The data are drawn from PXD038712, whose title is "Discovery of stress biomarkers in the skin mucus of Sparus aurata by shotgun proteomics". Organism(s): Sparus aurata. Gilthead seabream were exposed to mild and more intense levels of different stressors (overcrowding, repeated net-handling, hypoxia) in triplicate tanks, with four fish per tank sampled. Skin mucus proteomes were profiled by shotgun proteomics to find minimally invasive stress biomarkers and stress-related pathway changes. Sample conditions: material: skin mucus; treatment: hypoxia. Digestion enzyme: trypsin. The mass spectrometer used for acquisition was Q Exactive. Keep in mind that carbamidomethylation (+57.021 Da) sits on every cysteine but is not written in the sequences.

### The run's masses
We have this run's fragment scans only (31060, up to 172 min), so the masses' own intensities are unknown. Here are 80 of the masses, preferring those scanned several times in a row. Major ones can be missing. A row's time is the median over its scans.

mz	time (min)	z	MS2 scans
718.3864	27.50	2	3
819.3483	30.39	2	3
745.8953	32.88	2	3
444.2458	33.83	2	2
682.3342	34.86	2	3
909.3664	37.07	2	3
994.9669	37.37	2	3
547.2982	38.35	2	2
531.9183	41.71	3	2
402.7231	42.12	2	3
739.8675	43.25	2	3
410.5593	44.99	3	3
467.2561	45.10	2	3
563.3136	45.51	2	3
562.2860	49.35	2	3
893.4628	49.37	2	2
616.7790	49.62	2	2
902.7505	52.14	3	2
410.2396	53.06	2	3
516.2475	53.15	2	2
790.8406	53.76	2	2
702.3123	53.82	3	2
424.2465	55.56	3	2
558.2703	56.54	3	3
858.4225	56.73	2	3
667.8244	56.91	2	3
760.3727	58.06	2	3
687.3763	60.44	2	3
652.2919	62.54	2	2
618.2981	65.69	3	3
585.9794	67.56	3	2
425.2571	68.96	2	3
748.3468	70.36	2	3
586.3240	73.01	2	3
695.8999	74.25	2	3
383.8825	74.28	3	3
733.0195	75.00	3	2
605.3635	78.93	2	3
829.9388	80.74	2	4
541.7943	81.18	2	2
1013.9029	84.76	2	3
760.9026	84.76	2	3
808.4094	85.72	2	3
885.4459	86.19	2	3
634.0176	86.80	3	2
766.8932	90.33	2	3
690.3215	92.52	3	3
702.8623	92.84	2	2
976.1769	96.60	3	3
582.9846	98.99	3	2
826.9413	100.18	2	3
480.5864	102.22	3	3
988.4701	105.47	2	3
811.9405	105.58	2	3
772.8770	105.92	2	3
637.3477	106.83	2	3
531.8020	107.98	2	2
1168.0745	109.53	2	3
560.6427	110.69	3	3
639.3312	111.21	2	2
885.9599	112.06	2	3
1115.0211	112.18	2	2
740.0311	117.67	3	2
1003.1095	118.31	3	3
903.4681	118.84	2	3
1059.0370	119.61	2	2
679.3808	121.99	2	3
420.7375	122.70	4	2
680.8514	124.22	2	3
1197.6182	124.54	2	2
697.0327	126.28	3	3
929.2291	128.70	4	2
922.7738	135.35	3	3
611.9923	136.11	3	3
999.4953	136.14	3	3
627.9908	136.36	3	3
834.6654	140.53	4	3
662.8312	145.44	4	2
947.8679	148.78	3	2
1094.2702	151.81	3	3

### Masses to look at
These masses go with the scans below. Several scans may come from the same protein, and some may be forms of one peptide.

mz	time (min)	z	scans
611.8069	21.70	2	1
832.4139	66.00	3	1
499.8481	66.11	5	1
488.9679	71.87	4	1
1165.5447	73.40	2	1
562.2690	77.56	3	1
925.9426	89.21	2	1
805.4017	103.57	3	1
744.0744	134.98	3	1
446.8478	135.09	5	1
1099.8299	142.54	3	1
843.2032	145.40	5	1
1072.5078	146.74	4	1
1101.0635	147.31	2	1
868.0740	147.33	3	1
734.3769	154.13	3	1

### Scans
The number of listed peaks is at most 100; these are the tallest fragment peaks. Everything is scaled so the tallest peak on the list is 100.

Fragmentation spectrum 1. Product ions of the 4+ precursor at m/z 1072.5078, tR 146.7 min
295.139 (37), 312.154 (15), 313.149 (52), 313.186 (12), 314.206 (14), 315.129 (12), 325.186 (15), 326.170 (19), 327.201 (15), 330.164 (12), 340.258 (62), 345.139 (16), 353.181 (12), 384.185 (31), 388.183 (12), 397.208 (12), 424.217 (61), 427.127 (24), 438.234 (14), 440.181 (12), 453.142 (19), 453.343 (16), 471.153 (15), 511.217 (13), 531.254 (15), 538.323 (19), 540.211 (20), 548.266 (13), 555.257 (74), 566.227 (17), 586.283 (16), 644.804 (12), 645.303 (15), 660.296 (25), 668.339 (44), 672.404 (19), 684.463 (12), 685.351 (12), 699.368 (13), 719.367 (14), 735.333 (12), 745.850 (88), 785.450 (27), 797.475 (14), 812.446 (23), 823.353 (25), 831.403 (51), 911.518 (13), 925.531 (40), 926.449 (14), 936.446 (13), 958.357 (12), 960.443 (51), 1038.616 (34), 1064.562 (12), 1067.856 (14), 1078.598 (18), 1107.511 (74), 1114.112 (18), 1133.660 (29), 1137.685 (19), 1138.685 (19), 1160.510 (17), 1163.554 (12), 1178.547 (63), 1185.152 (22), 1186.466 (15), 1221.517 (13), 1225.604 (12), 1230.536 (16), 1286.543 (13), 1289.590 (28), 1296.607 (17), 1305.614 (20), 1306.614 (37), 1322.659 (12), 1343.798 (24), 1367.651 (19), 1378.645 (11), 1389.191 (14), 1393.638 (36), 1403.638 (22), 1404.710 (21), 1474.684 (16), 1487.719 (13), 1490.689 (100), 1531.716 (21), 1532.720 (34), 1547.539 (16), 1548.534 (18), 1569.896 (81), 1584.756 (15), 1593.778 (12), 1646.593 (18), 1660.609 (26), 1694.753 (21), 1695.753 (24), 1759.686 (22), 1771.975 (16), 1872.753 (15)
Match: LLLLSEQQLVDCAQDFNNHGCNGGLPSQAFEYIMYNK
Confidence in the match: 90%
Other possibilities: none found
Annotated peaks: 424.217 (y3), 555.257 (y4), 668.339 (y5), 831.403 (y6), 960.443 (y7), 1107.511 (y8), 1178.547 (y9), 1306.614 (y10), 1393.638 (y11), 1490.689 (y12), 745.850 (y12++), 340.258 (b3), 453.343 (b4), 797.475 (b7), 925.531 (b8), 1038.616 (b9), 1137.685 (b10), 1289.590 (y10-NH3), 644.804 (y10-H2O++), 295.139 (PSQ-H2O internal), 312.154 (LSE-H2O internal), 313.149 (PSQ internal), 314.206 (LLS internal), 315.129 (AQD internal), 325.186 (GGLP internal), 330.164 (LSE internal), 345.139 (SEQ internal), 384.185 (PSQA internal), 440.181 (FEY internal), 511.217 (AFEY internal), 531.254 (PSQAF internal), 660.296 (PSQAFE internal), 645.303 (y10-H2O++ iso1), 1138.685 (b10 iso1)

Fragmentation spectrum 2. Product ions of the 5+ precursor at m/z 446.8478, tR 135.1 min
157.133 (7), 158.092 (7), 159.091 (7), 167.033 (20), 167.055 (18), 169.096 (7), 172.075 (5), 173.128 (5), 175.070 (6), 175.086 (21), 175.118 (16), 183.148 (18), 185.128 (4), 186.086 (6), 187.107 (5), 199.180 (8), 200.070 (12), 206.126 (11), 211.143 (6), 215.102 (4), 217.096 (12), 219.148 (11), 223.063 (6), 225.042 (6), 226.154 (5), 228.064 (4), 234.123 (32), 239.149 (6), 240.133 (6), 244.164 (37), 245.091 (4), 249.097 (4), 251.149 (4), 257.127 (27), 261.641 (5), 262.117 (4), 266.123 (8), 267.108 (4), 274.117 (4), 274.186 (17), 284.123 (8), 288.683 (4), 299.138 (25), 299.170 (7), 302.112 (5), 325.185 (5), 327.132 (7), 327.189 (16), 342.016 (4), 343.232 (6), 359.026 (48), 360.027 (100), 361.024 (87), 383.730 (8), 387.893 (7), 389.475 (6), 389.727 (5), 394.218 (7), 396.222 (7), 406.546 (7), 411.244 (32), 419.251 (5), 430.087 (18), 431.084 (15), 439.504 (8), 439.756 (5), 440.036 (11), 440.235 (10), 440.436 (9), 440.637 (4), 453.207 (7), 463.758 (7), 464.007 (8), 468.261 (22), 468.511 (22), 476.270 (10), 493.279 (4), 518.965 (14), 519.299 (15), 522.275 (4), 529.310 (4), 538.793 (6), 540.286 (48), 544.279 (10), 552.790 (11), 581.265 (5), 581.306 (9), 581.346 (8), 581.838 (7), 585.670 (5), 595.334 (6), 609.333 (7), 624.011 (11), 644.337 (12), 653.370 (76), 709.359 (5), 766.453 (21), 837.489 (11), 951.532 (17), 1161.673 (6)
Match: NFVDSLHQKPINAIIEHVR
Confidence in the match: 99%
Other possibilities: none found
Annotated peaks: 175.118 (y1), 274.186 (y2), 411.244 (y3), 206.126 (y3++), 540.286 (y4), 653.370 (y5), 327.189 (y5++), 766.453 (y6), 383.730 (y6++), 837.489 (y7), 419.251 (y7++), 951.532 (y8), 476.270 (y8++), 1161.673 (y10), 387.893 (y10+++), 518.965 (y13+++), 585.670 (y15+++), 624.011 (y16+++), 262.117 (b2), 158.092 (y1-NH3), 394.218 (y3-NH3), 522.275 (y4-H2O), 261.641 (y4-H2O++), 245.091 (b2-NH3), 234.123 (a2), 299.170 (INA internal), 325.185 (PIN internal), 396.222 (PINA internal), 453.207 (DSLH internal), 519.299 (y13+++ iso1)

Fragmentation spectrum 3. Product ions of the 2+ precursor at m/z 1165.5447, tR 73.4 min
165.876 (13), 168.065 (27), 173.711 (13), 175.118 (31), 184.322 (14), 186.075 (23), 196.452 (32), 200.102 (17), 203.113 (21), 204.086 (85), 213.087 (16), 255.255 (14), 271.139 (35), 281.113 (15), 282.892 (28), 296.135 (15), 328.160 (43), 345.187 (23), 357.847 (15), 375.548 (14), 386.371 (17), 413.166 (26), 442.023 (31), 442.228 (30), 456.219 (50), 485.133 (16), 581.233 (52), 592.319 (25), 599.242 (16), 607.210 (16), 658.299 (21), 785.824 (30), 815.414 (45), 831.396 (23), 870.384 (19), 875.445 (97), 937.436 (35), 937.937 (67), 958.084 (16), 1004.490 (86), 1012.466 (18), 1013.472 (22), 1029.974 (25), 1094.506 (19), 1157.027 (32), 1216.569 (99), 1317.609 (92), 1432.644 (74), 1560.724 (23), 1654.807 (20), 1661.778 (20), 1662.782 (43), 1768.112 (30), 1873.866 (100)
Match: AAQGQPDTKDTPDEPWAFQAR selected as M+1
Confidence in the match: 99%
Other possibilities: none found
Annotated peaks: 175.118 (y1), 592.319 (y5), 875.445 (y7), 1004.490 (y8), 1216.569 (y10), 1317.609 (y11), 1432.644 (y12), 1560.724 (y13), 1661.778 (y14), 831.396 (y14++), 1873.866 (y16), 937.436 (y16++), 1029.974 (y18++), 271.139 (b3), 328.160 (b4), 456.219 (b5), 1012.466 (b10), 200.102 (AQ internal), 213.087 (PD internal), 442.228 (PDTK internal), 658.299 (PDTKDT internal), 937.937 (y16++ iso1), 1013.472 (b10 iso1), 1662.782 (y14 iso1)

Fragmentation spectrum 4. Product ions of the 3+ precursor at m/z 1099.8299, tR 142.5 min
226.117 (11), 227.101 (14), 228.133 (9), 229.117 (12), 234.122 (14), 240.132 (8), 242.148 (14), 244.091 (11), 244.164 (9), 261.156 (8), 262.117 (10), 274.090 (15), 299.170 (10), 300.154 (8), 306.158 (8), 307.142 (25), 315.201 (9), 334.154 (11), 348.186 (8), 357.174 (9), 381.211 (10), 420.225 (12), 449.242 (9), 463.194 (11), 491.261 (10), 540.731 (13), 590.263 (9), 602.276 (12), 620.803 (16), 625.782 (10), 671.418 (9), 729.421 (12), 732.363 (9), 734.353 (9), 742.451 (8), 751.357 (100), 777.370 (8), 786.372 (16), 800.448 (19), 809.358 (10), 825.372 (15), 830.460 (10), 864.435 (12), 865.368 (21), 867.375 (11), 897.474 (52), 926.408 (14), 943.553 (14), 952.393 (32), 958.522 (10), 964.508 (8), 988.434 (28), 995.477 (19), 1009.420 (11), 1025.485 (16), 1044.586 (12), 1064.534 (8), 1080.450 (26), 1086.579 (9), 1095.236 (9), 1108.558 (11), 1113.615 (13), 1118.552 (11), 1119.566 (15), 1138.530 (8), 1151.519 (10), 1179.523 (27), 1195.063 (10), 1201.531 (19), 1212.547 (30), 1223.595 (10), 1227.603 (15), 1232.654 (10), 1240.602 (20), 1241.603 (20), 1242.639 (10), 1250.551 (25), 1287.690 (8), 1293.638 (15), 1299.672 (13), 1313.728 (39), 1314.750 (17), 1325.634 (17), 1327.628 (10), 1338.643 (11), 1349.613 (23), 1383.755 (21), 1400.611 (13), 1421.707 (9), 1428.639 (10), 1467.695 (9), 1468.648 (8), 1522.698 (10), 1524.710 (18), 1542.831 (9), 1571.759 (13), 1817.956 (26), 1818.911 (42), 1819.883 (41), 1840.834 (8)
Match: IDAHEDDVNAVAFADSSSQLLFSGSDDALCK
Confidence in the match: 90%
Other possibilities: none found
Annotated peaks: 307.142 (y2), 420.225 (y3), 491.261 (y4), 865.368 (y8), 952.393 (y9), 1212.547 (y11), 1325.634 (y12), 229.117 (b2), 300.154 (b3), 1009.420 (b9), 1080.450 (b10), 540.731 (b10++), 1179.523 (b11), 590.263 (b11++), 1250.551 (b12), 625.782 (b12++), 1468.648 (b14), 1522.698 (y14-H2O), 1151.519 (a11), 242.148 (AVA internal)

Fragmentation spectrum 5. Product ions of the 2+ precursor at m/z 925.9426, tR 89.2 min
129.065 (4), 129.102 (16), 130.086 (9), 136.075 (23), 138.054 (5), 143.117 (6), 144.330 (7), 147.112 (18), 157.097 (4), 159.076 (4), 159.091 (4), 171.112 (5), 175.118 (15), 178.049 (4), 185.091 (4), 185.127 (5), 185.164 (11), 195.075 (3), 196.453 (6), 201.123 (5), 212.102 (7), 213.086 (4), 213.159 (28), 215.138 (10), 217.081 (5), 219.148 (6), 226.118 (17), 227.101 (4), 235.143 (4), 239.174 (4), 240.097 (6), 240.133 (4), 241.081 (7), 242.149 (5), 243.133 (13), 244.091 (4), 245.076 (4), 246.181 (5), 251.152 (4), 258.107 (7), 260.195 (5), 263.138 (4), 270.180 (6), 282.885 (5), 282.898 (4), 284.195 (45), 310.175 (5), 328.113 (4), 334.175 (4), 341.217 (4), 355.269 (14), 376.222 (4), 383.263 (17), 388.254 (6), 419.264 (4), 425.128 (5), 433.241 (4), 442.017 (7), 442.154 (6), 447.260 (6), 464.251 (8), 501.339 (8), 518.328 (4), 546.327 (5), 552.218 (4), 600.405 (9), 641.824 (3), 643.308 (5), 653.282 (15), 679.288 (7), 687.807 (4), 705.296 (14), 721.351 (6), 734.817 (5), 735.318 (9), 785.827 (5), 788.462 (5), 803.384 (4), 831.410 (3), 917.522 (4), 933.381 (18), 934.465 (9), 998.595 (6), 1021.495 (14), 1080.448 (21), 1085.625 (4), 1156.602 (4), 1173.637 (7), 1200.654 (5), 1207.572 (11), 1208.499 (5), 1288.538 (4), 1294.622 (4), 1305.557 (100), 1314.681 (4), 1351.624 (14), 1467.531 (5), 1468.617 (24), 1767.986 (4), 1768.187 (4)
Match: VIAVYPQFGGNPCSGER
Confidence in the match: 99%
Other possibilities: none found
Annotated peaks: 175.118 (y1), 705.296 (y6), 933.381 (y9), 1080.448 (y10), 1208.499 (y11), 1305.557 (y12), 653.282 (y12++), 1468.617 (y13), 734.817 (y13++), 213.159 (b2), 284.195 (b3), 383.263 (b4), 546.327 (b5), 1288.538 (y12-NH3), 185.164 (a2), 355.269 (a4), 518.328 (a5), 143.117 (AV-CO internal), 171.112 (AV internal), 185.127 (IA internal), 212.102 (NP internal), 226.118 (PQ internal), 235.143 (VY-CO internal), 263.138 (VY internal), 334.175 (AVY internal), 447.260 (IAVY internal), 136.075 (imm Y), 735.318 (y13++ iso1)

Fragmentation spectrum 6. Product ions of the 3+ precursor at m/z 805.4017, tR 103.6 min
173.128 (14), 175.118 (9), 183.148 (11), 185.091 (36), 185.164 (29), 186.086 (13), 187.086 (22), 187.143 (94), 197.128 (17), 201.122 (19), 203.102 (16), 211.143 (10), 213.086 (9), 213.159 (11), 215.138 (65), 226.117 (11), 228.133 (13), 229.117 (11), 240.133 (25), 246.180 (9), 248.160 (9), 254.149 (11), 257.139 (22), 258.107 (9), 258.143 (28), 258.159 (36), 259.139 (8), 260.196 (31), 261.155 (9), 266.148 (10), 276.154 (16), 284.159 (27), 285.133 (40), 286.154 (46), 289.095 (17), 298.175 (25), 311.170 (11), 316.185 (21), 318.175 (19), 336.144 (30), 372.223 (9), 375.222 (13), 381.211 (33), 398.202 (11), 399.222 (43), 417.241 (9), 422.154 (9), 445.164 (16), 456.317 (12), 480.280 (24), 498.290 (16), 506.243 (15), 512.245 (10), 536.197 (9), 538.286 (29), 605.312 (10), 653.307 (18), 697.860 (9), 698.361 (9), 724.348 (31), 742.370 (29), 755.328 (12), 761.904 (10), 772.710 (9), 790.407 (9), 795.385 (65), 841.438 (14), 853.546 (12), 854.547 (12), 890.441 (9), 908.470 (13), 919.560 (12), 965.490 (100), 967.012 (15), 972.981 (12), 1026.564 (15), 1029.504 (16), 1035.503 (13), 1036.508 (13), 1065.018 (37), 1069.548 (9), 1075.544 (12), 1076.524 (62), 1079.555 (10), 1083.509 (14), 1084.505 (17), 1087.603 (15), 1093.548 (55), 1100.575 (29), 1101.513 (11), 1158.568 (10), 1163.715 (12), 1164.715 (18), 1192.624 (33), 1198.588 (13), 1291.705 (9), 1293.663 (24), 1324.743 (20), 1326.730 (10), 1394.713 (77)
Match: VWANYEEKPVEEVVHVTEEK
Confidence in the match: 99%
Other possibilities: none found
Annotated peaks: 276.154 (y2), 203.102 (y3++), 506.243 (y4), 605.312 (y5), 742.370 (y6), 841.438 (y7), 1069.548 (y9), 1198.588 (y10), 1394.713 (y12), 697.860 (y12++), 761.904 (y13++), 1029.504 (y17++), 1065.018 (y18++), 286.154 (b2), 258.143 (y2-H2O), 258.159 (a2), 698.361 (y12++ iso1)

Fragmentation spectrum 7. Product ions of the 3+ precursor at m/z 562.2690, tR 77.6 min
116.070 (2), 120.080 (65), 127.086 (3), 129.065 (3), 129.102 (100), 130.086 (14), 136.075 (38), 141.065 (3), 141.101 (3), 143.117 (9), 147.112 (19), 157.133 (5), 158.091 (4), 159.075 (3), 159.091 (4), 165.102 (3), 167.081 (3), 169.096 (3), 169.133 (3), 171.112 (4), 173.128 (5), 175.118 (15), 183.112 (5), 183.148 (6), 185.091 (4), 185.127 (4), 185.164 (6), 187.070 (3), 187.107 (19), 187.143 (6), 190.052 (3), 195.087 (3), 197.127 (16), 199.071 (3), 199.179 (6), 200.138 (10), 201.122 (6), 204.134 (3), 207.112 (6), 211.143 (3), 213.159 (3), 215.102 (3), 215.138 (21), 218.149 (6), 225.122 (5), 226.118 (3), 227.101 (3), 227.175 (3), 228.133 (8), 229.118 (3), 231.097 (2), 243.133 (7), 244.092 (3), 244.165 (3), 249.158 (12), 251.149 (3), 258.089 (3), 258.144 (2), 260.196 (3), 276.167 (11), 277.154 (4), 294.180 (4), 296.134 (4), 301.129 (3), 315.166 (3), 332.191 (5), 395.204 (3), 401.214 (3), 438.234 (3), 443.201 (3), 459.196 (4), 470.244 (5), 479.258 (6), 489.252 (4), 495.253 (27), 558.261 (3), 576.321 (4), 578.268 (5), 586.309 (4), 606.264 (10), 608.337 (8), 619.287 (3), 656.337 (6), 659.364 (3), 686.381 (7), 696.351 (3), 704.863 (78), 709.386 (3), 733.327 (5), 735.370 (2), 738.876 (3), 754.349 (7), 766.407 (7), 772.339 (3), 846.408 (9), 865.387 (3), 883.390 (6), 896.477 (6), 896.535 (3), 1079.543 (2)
Match: FGTHYPSEGTLGGSFK
Confidence in the match: 99%
Other possibilities: none found
Annotated peaks: 147.112 (y1), 294.180 (y2), 438.234 (y4), 495.253 (y5), 608.337 (y6), 709.386 (y7), 766.407 (y8), 1079.543 (y11), 443.201 (b4), 606.264 (b5), 129.102 (y1-H2O), 130.086 (y1-NH3), 277.154 (y2-NH3), 772.339 (b7-H2O), 578.268 (a5), 228.133 (LGG internal), 296.134 (GTH internal), 315.166 (LGGS internal), 459.196 (GTHY internal), 120.080 (imm F), 136.075 (imm Y)

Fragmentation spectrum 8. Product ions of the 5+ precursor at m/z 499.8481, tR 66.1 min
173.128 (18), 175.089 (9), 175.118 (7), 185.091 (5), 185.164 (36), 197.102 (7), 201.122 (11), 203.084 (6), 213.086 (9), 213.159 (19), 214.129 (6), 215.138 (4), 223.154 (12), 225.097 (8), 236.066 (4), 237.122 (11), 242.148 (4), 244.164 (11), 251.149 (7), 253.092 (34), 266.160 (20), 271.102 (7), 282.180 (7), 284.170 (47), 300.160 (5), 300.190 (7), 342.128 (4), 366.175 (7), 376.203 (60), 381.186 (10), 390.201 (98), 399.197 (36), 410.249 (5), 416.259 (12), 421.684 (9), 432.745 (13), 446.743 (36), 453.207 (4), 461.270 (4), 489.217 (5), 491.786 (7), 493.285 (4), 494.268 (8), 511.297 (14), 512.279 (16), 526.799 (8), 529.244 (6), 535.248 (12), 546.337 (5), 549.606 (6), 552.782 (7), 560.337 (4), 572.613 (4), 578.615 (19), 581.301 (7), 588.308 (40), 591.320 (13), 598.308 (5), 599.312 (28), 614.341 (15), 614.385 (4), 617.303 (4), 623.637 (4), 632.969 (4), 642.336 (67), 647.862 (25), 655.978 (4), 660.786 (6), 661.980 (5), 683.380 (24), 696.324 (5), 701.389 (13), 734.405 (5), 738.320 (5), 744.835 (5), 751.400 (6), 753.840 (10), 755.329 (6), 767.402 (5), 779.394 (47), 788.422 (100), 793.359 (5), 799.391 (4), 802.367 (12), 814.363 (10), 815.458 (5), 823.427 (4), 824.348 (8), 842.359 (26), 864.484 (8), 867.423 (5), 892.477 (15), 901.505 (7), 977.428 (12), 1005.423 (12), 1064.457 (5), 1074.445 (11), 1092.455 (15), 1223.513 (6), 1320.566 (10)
Match: GRPVTMHIPDEQRESYSIDHK
Confidence in the match: 99%
Other possibilities: none found
Annotated peaks: 284.170 (y2), 399.197 (y3), 512.279 (y4), 599.312 (y5), 300.160 (y5++), 696.324 (y11++), 753.840 (y12++), 802.367 (y13++), 535.248 (y13+++), 214.129 (b2), 410.249 (b4), 511.297 (b5), 642.336 (b6), 779.394 (b7), 390.201 (b7++), 892.477 (b8), 446.743 (b8++), 552.782 (b10++), 617.303 (b11++), 549.606 (b14+++), 867.423 (b15++), 578.615 (b15+++), 632.969 (b16+++), 661.980 (b17+++), 266.160 (y2-H2O), 381.186 (y3-H2O), 581.301 (y5-H2O), 744.835 (y12-H2O++), 793.359 (y13-H2O++), 197.102 (b2-NH3), 493.285 (b5-H2O), 494.268 (b5-NH3), 614.341 (a6), 751.400 (a7), 864.484 (a8), 173.128 (VT-CO internal), 185.091 (PD-CO internal), 201.122 (VT internal), 213.086 (PD internal), 223.154 (HI-CO internal), 225.097 (DH-CO internal), 251.149 (HI internal), 253.092 (DH internal), 342.128 (PDE internal), 366.175 (IDH internal), 453.207 (SIDH internal), 755.329 (PDEQRE internal)

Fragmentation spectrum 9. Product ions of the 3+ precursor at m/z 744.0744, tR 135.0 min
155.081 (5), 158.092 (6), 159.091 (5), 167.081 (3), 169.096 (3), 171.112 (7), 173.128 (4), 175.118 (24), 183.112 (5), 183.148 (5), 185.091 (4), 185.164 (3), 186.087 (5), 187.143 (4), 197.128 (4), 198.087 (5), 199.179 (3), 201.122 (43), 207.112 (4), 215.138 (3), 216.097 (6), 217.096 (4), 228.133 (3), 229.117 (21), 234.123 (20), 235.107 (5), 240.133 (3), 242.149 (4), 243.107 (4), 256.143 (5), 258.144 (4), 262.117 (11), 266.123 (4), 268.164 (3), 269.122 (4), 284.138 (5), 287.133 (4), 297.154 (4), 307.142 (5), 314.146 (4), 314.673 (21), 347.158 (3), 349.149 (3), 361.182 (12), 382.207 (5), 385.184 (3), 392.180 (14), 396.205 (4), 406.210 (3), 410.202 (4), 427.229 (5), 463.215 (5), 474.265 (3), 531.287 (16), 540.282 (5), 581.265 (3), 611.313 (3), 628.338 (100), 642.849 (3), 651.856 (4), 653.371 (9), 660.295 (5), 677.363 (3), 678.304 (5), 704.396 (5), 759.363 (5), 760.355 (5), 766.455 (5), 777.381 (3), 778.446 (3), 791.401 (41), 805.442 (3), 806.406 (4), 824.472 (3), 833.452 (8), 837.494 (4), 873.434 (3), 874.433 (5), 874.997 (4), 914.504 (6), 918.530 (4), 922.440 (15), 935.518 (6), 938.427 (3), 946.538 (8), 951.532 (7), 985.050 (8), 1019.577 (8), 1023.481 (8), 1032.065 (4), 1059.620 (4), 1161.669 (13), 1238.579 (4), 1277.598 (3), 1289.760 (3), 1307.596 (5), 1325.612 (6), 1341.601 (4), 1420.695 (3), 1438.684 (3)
Same neutral mass as scan 2, at another charge and at about the same time. The peaks in common include scan 2's b2, y1, y4, y5, y6, y7, y8 and y10.
Match: NFVDSLHQKPINAIIEHVR
Confidence in the match: 99%
Other possibilities: none found
Annotated peaks: 175.118 (y1), 540.282 (y4), 653.371 (y5), 766.455 (y6), 837.494 (y7), 951.532 (y8), 1161.669 (y10), 1289.760 (y11), 935.518 (y16++), 985.050 (y17++), 262.117 (b2), 361.182 (b3), 158.092 (y1-NH3), 234.123 (a2)
Apparently also in the isolation window: DLYANTVLSGGTTM(ox)YPGIADR (3+), giving 229.117 (b2), 392.180 (b3), 463.215 (b4), 474.265 (y4), 531.287 (y5), 628.338 (y6), 678.304 (b6), 791.401 (y7), 1341.601 (y13)

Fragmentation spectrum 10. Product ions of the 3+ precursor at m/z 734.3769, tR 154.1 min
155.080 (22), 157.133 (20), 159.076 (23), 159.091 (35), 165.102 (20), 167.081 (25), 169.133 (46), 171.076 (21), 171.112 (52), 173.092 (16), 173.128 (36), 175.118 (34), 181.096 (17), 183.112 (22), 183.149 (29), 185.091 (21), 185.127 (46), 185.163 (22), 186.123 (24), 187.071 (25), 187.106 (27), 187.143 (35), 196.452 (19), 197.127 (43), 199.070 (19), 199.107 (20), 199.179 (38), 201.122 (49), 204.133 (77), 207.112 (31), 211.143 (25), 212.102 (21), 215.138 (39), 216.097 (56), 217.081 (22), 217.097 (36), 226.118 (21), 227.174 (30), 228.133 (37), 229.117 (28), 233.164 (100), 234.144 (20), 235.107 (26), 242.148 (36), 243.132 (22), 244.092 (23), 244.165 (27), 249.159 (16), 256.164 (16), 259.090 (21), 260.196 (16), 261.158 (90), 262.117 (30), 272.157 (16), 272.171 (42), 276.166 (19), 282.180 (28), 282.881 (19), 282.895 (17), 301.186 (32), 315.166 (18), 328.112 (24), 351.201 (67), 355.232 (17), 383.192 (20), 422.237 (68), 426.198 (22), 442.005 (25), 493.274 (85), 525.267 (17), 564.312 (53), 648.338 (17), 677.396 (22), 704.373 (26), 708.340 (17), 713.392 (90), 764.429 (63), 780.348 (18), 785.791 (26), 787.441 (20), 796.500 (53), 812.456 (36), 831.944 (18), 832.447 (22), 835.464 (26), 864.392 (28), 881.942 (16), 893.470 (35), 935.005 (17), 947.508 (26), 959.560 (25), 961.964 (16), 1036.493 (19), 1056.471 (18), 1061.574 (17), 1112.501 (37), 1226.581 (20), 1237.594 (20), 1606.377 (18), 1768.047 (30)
Match: LFIGGLSFETNEESLAAAFGK
Confidence in the match: 99%
Other possibilities: none found
Annotated peaks: 204.133 (y2), 351.201 (y3), 422.237 (y4), 493.274 (y5), 564.312 (y6), 677.396 (y7), 764.429 (y8), 893.470 (y9), 1237.594 (y12), 261.158 (b2), 835.464 (b8), 186.123 (y2-H2O), 187.106 (y2-NH3), 233.164 (a2), 228.133 (IGG internal), 256.164 (LAA internal), 272.157 (SLA internal), 315.166 (GGLS internal)

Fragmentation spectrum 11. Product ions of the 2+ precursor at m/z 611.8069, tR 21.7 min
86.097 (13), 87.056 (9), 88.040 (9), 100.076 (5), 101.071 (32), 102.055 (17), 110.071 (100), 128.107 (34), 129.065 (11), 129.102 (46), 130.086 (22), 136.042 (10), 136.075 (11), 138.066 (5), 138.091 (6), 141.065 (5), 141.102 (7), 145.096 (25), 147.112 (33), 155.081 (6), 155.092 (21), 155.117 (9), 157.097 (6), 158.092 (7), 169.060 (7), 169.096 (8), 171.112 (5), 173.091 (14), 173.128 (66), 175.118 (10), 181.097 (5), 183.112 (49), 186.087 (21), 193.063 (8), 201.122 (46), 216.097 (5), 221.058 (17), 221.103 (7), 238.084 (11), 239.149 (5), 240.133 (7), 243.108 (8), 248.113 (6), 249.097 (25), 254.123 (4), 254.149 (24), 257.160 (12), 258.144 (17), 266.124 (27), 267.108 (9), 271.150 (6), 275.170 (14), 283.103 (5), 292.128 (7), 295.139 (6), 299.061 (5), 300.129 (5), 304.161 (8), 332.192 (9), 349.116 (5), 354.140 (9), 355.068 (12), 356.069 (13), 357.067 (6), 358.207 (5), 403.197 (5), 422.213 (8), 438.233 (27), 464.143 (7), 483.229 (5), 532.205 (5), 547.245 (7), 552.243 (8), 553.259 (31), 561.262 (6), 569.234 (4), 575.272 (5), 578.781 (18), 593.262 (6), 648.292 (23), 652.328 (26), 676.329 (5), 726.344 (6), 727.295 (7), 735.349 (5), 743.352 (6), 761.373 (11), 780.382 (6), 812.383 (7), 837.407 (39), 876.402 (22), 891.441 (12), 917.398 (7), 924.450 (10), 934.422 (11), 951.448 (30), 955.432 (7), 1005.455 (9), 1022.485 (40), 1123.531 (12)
Match: not identified

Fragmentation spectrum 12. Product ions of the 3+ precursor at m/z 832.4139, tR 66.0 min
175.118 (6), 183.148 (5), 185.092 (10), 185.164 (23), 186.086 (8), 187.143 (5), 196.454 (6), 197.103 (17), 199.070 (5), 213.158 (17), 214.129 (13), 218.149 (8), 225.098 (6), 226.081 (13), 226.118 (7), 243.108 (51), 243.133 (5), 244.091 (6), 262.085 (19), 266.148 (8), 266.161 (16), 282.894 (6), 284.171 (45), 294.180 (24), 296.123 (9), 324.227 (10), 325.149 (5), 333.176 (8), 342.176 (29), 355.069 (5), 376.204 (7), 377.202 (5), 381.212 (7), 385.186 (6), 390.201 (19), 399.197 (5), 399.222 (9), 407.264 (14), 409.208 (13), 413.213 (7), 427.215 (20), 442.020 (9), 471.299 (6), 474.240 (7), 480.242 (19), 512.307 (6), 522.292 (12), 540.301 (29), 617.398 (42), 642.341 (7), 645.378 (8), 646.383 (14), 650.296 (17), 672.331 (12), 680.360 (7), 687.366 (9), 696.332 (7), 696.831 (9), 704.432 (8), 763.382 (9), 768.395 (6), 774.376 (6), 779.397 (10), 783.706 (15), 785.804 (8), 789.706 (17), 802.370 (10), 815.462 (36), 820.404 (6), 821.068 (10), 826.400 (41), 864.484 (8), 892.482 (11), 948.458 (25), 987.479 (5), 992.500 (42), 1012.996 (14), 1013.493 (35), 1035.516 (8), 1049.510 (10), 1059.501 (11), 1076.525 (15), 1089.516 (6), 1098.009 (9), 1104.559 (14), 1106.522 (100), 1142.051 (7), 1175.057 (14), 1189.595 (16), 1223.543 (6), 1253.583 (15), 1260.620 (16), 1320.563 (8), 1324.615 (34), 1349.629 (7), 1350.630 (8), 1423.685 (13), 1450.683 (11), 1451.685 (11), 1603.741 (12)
The same neutral mass as scan 8, in a different charge state and at about the same time. The peaks in common include scan 8's b6, b7, b7++, b8, y2, y3, y11++ and y13++.
Match: GRPVTMHIPDEQRESYSIDHK
Confidence in the match: 90%
Other possibilities: none found
Annotated peaks: 284.171 (y2), 399.197 (y3), 696.332 (y11++), 1603.741 (y13), 802.370 (y13++), 214.129 (b2), 642.341 (b6), 779.397 (b7), 390.201 (b7++), 892.482 (b8), 1104.559 (b10), 1106.522 (b19++), 1175.057 (b20++), 266.161 (y2-H2O), 197.103 (b2-NH3), 672.331 (b12-H2O++), 1098.009 (b19-NH3++), 864.484 (a8), 826.400 (prec-H2O+++), 696.831 (y11++ iso1)

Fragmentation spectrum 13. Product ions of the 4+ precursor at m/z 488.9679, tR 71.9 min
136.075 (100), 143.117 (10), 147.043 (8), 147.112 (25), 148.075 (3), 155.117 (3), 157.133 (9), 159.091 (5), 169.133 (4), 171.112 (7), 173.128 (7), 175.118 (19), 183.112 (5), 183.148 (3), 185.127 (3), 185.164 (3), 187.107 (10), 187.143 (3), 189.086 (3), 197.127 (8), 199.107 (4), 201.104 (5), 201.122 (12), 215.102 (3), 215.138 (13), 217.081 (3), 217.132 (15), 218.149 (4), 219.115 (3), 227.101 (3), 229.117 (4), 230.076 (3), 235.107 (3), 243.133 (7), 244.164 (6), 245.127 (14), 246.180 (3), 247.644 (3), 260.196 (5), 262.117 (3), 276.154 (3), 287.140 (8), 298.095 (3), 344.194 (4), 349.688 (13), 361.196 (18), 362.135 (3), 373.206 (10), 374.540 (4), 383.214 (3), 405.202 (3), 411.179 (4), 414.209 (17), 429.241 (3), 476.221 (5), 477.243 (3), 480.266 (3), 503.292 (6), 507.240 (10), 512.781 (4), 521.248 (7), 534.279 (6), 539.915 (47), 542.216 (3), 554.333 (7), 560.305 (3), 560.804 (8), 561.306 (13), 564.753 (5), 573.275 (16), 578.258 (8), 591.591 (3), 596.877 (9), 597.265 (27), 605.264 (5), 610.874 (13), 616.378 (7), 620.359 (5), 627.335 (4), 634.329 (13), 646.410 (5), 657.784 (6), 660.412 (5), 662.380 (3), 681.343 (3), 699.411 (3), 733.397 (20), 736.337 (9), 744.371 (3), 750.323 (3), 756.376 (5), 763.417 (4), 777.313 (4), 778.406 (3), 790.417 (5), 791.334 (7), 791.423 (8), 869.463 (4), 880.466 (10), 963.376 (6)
Match: YGDFRADDADEFGYRR
Confidence in the match: 99%
Other possibilities: none found
Annotated peaks: 175.118 (y1), 247.644 (y3++), 276.154 (y4++), 349.688 (y5++), 414.209 (y6++), 507.240 (y8++), 564.753 (y9++), 657.784 (y11++), 539.915 (y13+++), 578.258 (y14+++), 597.265 (y15+++), 534.279 (y4-NH3), 681.343 (y5-NH3), 405.202 (y6-H2O++), 476.221 (GDFR internal), 136.075 (imm Y)

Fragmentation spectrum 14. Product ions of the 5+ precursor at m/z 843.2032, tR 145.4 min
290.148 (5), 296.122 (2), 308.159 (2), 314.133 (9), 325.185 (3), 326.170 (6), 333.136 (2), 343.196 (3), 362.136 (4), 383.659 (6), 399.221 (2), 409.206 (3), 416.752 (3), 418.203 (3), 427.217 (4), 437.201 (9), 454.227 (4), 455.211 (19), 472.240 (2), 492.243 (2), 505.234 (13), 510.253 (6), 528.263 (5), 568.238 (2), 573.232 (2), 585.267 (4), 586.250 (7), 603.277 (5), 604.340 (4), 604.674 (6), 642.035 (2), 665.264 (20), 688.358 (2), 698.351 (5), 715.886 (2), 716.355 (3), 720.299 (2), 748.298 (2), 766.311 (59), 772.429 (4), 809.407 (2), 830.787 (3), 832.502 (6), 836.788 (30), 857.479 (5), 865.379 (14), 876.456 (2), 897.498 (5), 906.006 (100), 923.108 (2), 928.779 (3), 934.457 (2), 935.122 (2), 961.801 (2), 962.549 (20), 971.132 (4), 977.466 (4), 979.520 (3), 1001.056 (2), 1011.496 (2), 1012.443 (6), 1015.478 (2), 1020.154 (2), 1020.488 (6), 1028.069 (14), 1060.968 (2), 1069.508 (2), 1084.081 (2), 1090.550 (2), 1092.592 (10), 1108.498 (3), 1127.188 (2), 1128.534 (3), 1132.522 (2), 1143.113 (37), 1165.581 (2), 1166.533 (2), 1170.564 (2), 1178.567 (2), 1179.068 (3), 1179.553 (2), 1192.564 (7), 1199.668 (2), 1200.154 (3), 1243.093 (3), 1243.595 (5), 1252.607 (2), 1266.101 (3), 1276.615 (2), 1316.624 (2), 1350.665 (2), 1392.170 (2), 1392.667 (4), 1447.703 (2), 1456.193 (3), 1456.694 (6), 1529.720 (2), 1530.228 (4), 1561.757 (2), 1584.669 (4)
Match: AAFPDTLTPIVQGHTDELWGLDIHPSMEQFVTCSQDR
Confidence in the match: 90%
Other possibilities: none found
Annotated peaks: 418.203 (y3), 505.234 (y4), 665.264 (y5), 333.136 (y5++), 766.311 (y6), 383.659 (y6++), 865.379 (y7), 1012.443 (y8), 1584.669 (y13), 1132.522 (y29+++), 290.148 (b3), 603.277 (b6), 716.355 (b7), 748.298 (y6-H2O), 585.267 (b6-H2O), 698.351 (b7-H2O), 688.358 (a7), 296.122 (PDT-H2O internal), 314.133 (PDT internal), 399.221 (GLDI internal), 427.217 (PDTL internal), 528.263 (PDTLT internal), 573.232 (PSMEQ internal), 720.299 (PSMEQF internal)

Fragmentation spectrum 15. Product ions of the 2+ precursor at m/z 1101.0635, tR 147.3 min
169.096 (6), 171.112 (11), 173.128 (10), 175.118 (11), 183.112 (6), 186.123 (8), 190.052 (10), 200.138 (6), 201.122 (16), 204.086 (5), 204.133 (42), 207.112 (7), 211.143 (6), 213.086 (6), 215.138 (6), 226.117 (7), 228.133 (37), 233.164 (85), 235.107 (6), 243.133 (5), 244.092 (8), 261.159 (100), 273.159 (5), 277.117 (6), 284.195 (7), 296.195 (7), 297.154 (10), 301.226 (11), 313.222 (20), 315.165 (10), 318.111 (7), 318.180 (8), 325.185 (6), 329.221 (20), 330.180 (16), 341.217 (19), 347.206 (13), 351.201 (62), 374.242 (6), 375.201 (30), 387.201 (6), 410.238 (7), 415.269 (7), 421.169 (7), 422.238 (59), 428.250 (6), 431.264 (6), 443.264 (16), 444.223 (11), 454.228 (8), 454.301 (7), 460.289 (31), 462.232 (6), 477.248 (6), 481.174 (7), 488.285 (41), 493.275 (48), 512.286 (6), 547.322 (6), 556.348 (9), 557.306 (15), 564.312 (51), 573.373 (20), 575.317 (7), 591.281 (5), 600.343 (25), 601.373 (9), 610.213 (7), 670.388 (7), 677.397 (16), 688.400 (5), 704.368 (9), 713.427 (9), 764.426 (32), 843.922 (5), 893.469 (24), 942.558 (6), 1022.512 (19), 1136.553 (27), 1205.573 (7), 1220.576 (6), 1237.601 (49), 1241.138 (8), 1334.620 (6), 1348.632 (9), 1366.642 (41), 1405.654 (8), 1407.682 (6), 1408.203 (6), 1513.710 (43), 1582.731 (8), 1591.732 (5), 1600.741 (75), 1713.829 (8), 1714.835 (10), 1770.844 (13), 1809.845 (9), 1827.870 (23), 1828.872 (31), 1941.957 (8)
Same neutral mass as scan 10, at another charge, but 7 min earlier. Shared peaks include that scan's y3, y4, y5, y6, y7, y8, y9 and y12.
Match: LFIGGLSFETNEESLAAAFGK
Confidence in the match: 99%
Other possibilities: none found
Annotated peaks: 204.133 (y2), 351.201 (y3), 422.238 (y4), 493.275 (y5), 564.312 (y6), 677.397 (y7), 764.426 (y8), 893.469 (y9), 1022.512 (y10), 1136.553 (y11), 1237.601 (y12), 1366.642 (y13), 1513.710 (y14), 1600.741 (y15), 1713.829 (y16), 1770.844 (y17), 1827.870 (y18), 261.159 (b2), 374.242 (b3), 431.264 (b4), 488.285 (b5), 601.373 (b6), 688.400 (b7), 186.123 (y2-H2O), 1220.576 (y12-NH3), 1348.632 (y13-H2O), 1582.731 (y15-H2O), 1809.845 (y18-H2O), 670.388 (b7-H2O), 233.164 (a2), 460.289 (a5), 573.373 (a6), 171.112 (IG internal), 173.128 (LS-CO internal), 183.112 (LS-H2O internal), 201.122 (LS internal), 207.112 (SF-CO internal), 228.133 (IGG internal), 235.107 (SF internal), 244.092 (NE internal), 277.117 (FE internal), 315.165 (GGLS internal), 318.180 (FIG internal), 341.217 (IGGL internal), 375.201 (FIGG internal), 1714.835 (y16 iso1), 1828.872 (y18 iso1)

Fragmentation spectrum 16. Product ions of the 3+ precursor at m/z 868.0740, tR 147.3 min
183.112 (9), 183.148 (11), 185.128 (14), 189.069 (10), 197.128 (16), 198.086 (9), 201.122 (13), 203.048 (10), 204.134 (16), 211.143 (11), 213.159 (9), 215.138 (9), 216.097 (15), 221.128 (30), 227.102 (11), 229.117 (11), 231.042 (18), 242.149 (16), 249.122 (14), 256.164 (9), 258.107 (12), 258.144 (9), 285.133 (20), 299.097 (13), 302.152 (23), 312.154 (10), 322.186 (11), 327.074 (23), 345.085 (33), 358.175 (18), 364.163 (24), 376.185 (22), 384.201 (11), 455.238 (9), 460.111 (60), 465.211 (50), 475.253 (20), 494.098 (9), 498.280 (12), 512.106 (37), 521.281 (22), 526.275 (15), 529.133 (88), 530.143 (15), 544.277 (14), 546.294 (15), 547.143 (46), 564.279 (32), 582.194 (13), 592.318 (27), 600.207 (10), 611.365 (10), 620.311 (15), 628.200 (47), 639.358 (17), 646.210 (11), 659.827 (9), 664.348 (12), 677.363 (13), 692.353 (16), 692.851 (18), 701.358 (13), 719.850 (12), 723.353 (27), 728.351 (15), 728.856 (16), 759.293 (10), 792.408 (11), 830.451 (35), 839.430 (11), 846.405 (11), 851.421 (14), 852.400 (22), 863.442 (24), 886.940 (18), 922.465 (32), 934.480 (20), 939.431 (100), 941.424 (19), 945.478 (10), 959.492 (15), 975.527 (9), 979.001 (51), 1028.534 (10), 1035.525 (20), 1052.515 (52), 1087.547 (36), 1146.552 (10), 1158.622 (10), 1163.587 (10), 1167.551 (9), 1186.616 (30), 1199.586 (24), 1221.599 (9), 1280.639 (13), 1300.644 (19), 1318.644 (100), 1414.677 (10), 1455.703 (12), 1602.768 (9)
Match: CSN(-nh3)DSVLAAVFHPMDANLIVTCGK
Confidence in the match: 65%
Other possibilities: none found
Annotated peaks: 204.134 (y2), 364.163 (y3), 465.211 (y4), 564.279 (y5), 677.363 (y6), 975.527 (y9), 1221.599 (y11), 1318.644 (y12), 659.827 (y12++), 1455.703 (y13), 728.351 (y13++), 1602.768 (y14), 851.421 (y15++), 886.940 (y16++), 922.465 (y17++), 979.001 (y18++), 1028.534 (y19++), 345.085 (b3), 460.111 (b4), 547.143 (b5), 646.210 (b6), 759.293 (b7), 1300.644 (y12-H2O), 327.074 (b3-H2O), 529.133 (b5-H2O), 628.200 (b6-H2O), 242.149 (AAV internal), 256.164 (LAA internal), 384.201 (VFH internal), 455.238 (AVFH internal), 728.856 (y13++ iso1)

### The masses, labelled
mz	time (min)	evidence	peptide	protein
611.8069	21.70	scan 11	not assigned	-
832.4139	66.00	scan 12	GRPVTMHIPDEQRESYSIDHK	EML2
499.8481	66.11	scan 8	GRPVTMHIPDEQRESYSIDHK	EML2
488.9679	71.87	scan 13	YGDFRADDADEFGYRR	SND1
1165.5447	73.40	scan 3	AAQGQPDTKDTPDEPWAFQAR selected as M+1	SND1
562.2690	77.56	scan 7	FGTHYPSEGTLGGSFK	c7a
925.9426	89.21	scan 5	VIAVYPQFGGNPCSGER	c7a
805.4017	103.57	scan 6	VWANYEEKPVEEVVHVTEEK	SND1
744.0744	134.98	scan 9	NFVDSLHQKPINAIIEHVR	SND1
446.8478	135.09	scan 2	NFVDSLHQKPINAIIEHVR	SND1
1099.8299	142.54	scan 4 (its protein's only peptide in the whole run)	IDAHEDDVNAVAFADSSSQLLFSGSDDALCK	DCAF11 (rests on one peptide)
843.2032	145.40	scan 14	AAFPDTLTPIVQGHTDELWGLDIHPSMEQFVTCSQDR	EML2
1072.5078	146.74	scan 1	LLLLSEQQLVDCAQDFNNHGCNGGLPSQAFEYIMYNK	CTSH
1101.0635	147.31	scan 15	LFIGGLSFETNEESLAAAFGK	cirbpa
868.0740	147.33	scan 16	CSN(-nh3)DSVLAAVFHPMDANLIVTCGK (uncertain)	EML2, if the peptide is right
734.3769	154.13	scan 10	LFIGGLSFETNEESLAAAFGK	cirbpa

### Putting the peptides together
- Scans 2, 3, 6, 9 and 13: 4 peptides of Staphylococcal nuclease domain-containing protein (SND1, A0A671Z3A8). These scans cover residues 62-82, 185-203, 658-677 and 896-911 of its 911 residues.
- Scans 5 and 7: 2 peptides of Complement component C7 (c7a, A0A671V8N2). These scans cover residues 36-52 and 274-289 of its 826 residues.
- Scans 8, 12 and 14: 2 peptides of EMAP like 2 (EML2, A0A671WED7). These scans cover residues 177-197 and 513-549 of its 799 residues. Scan 16 may belong here too.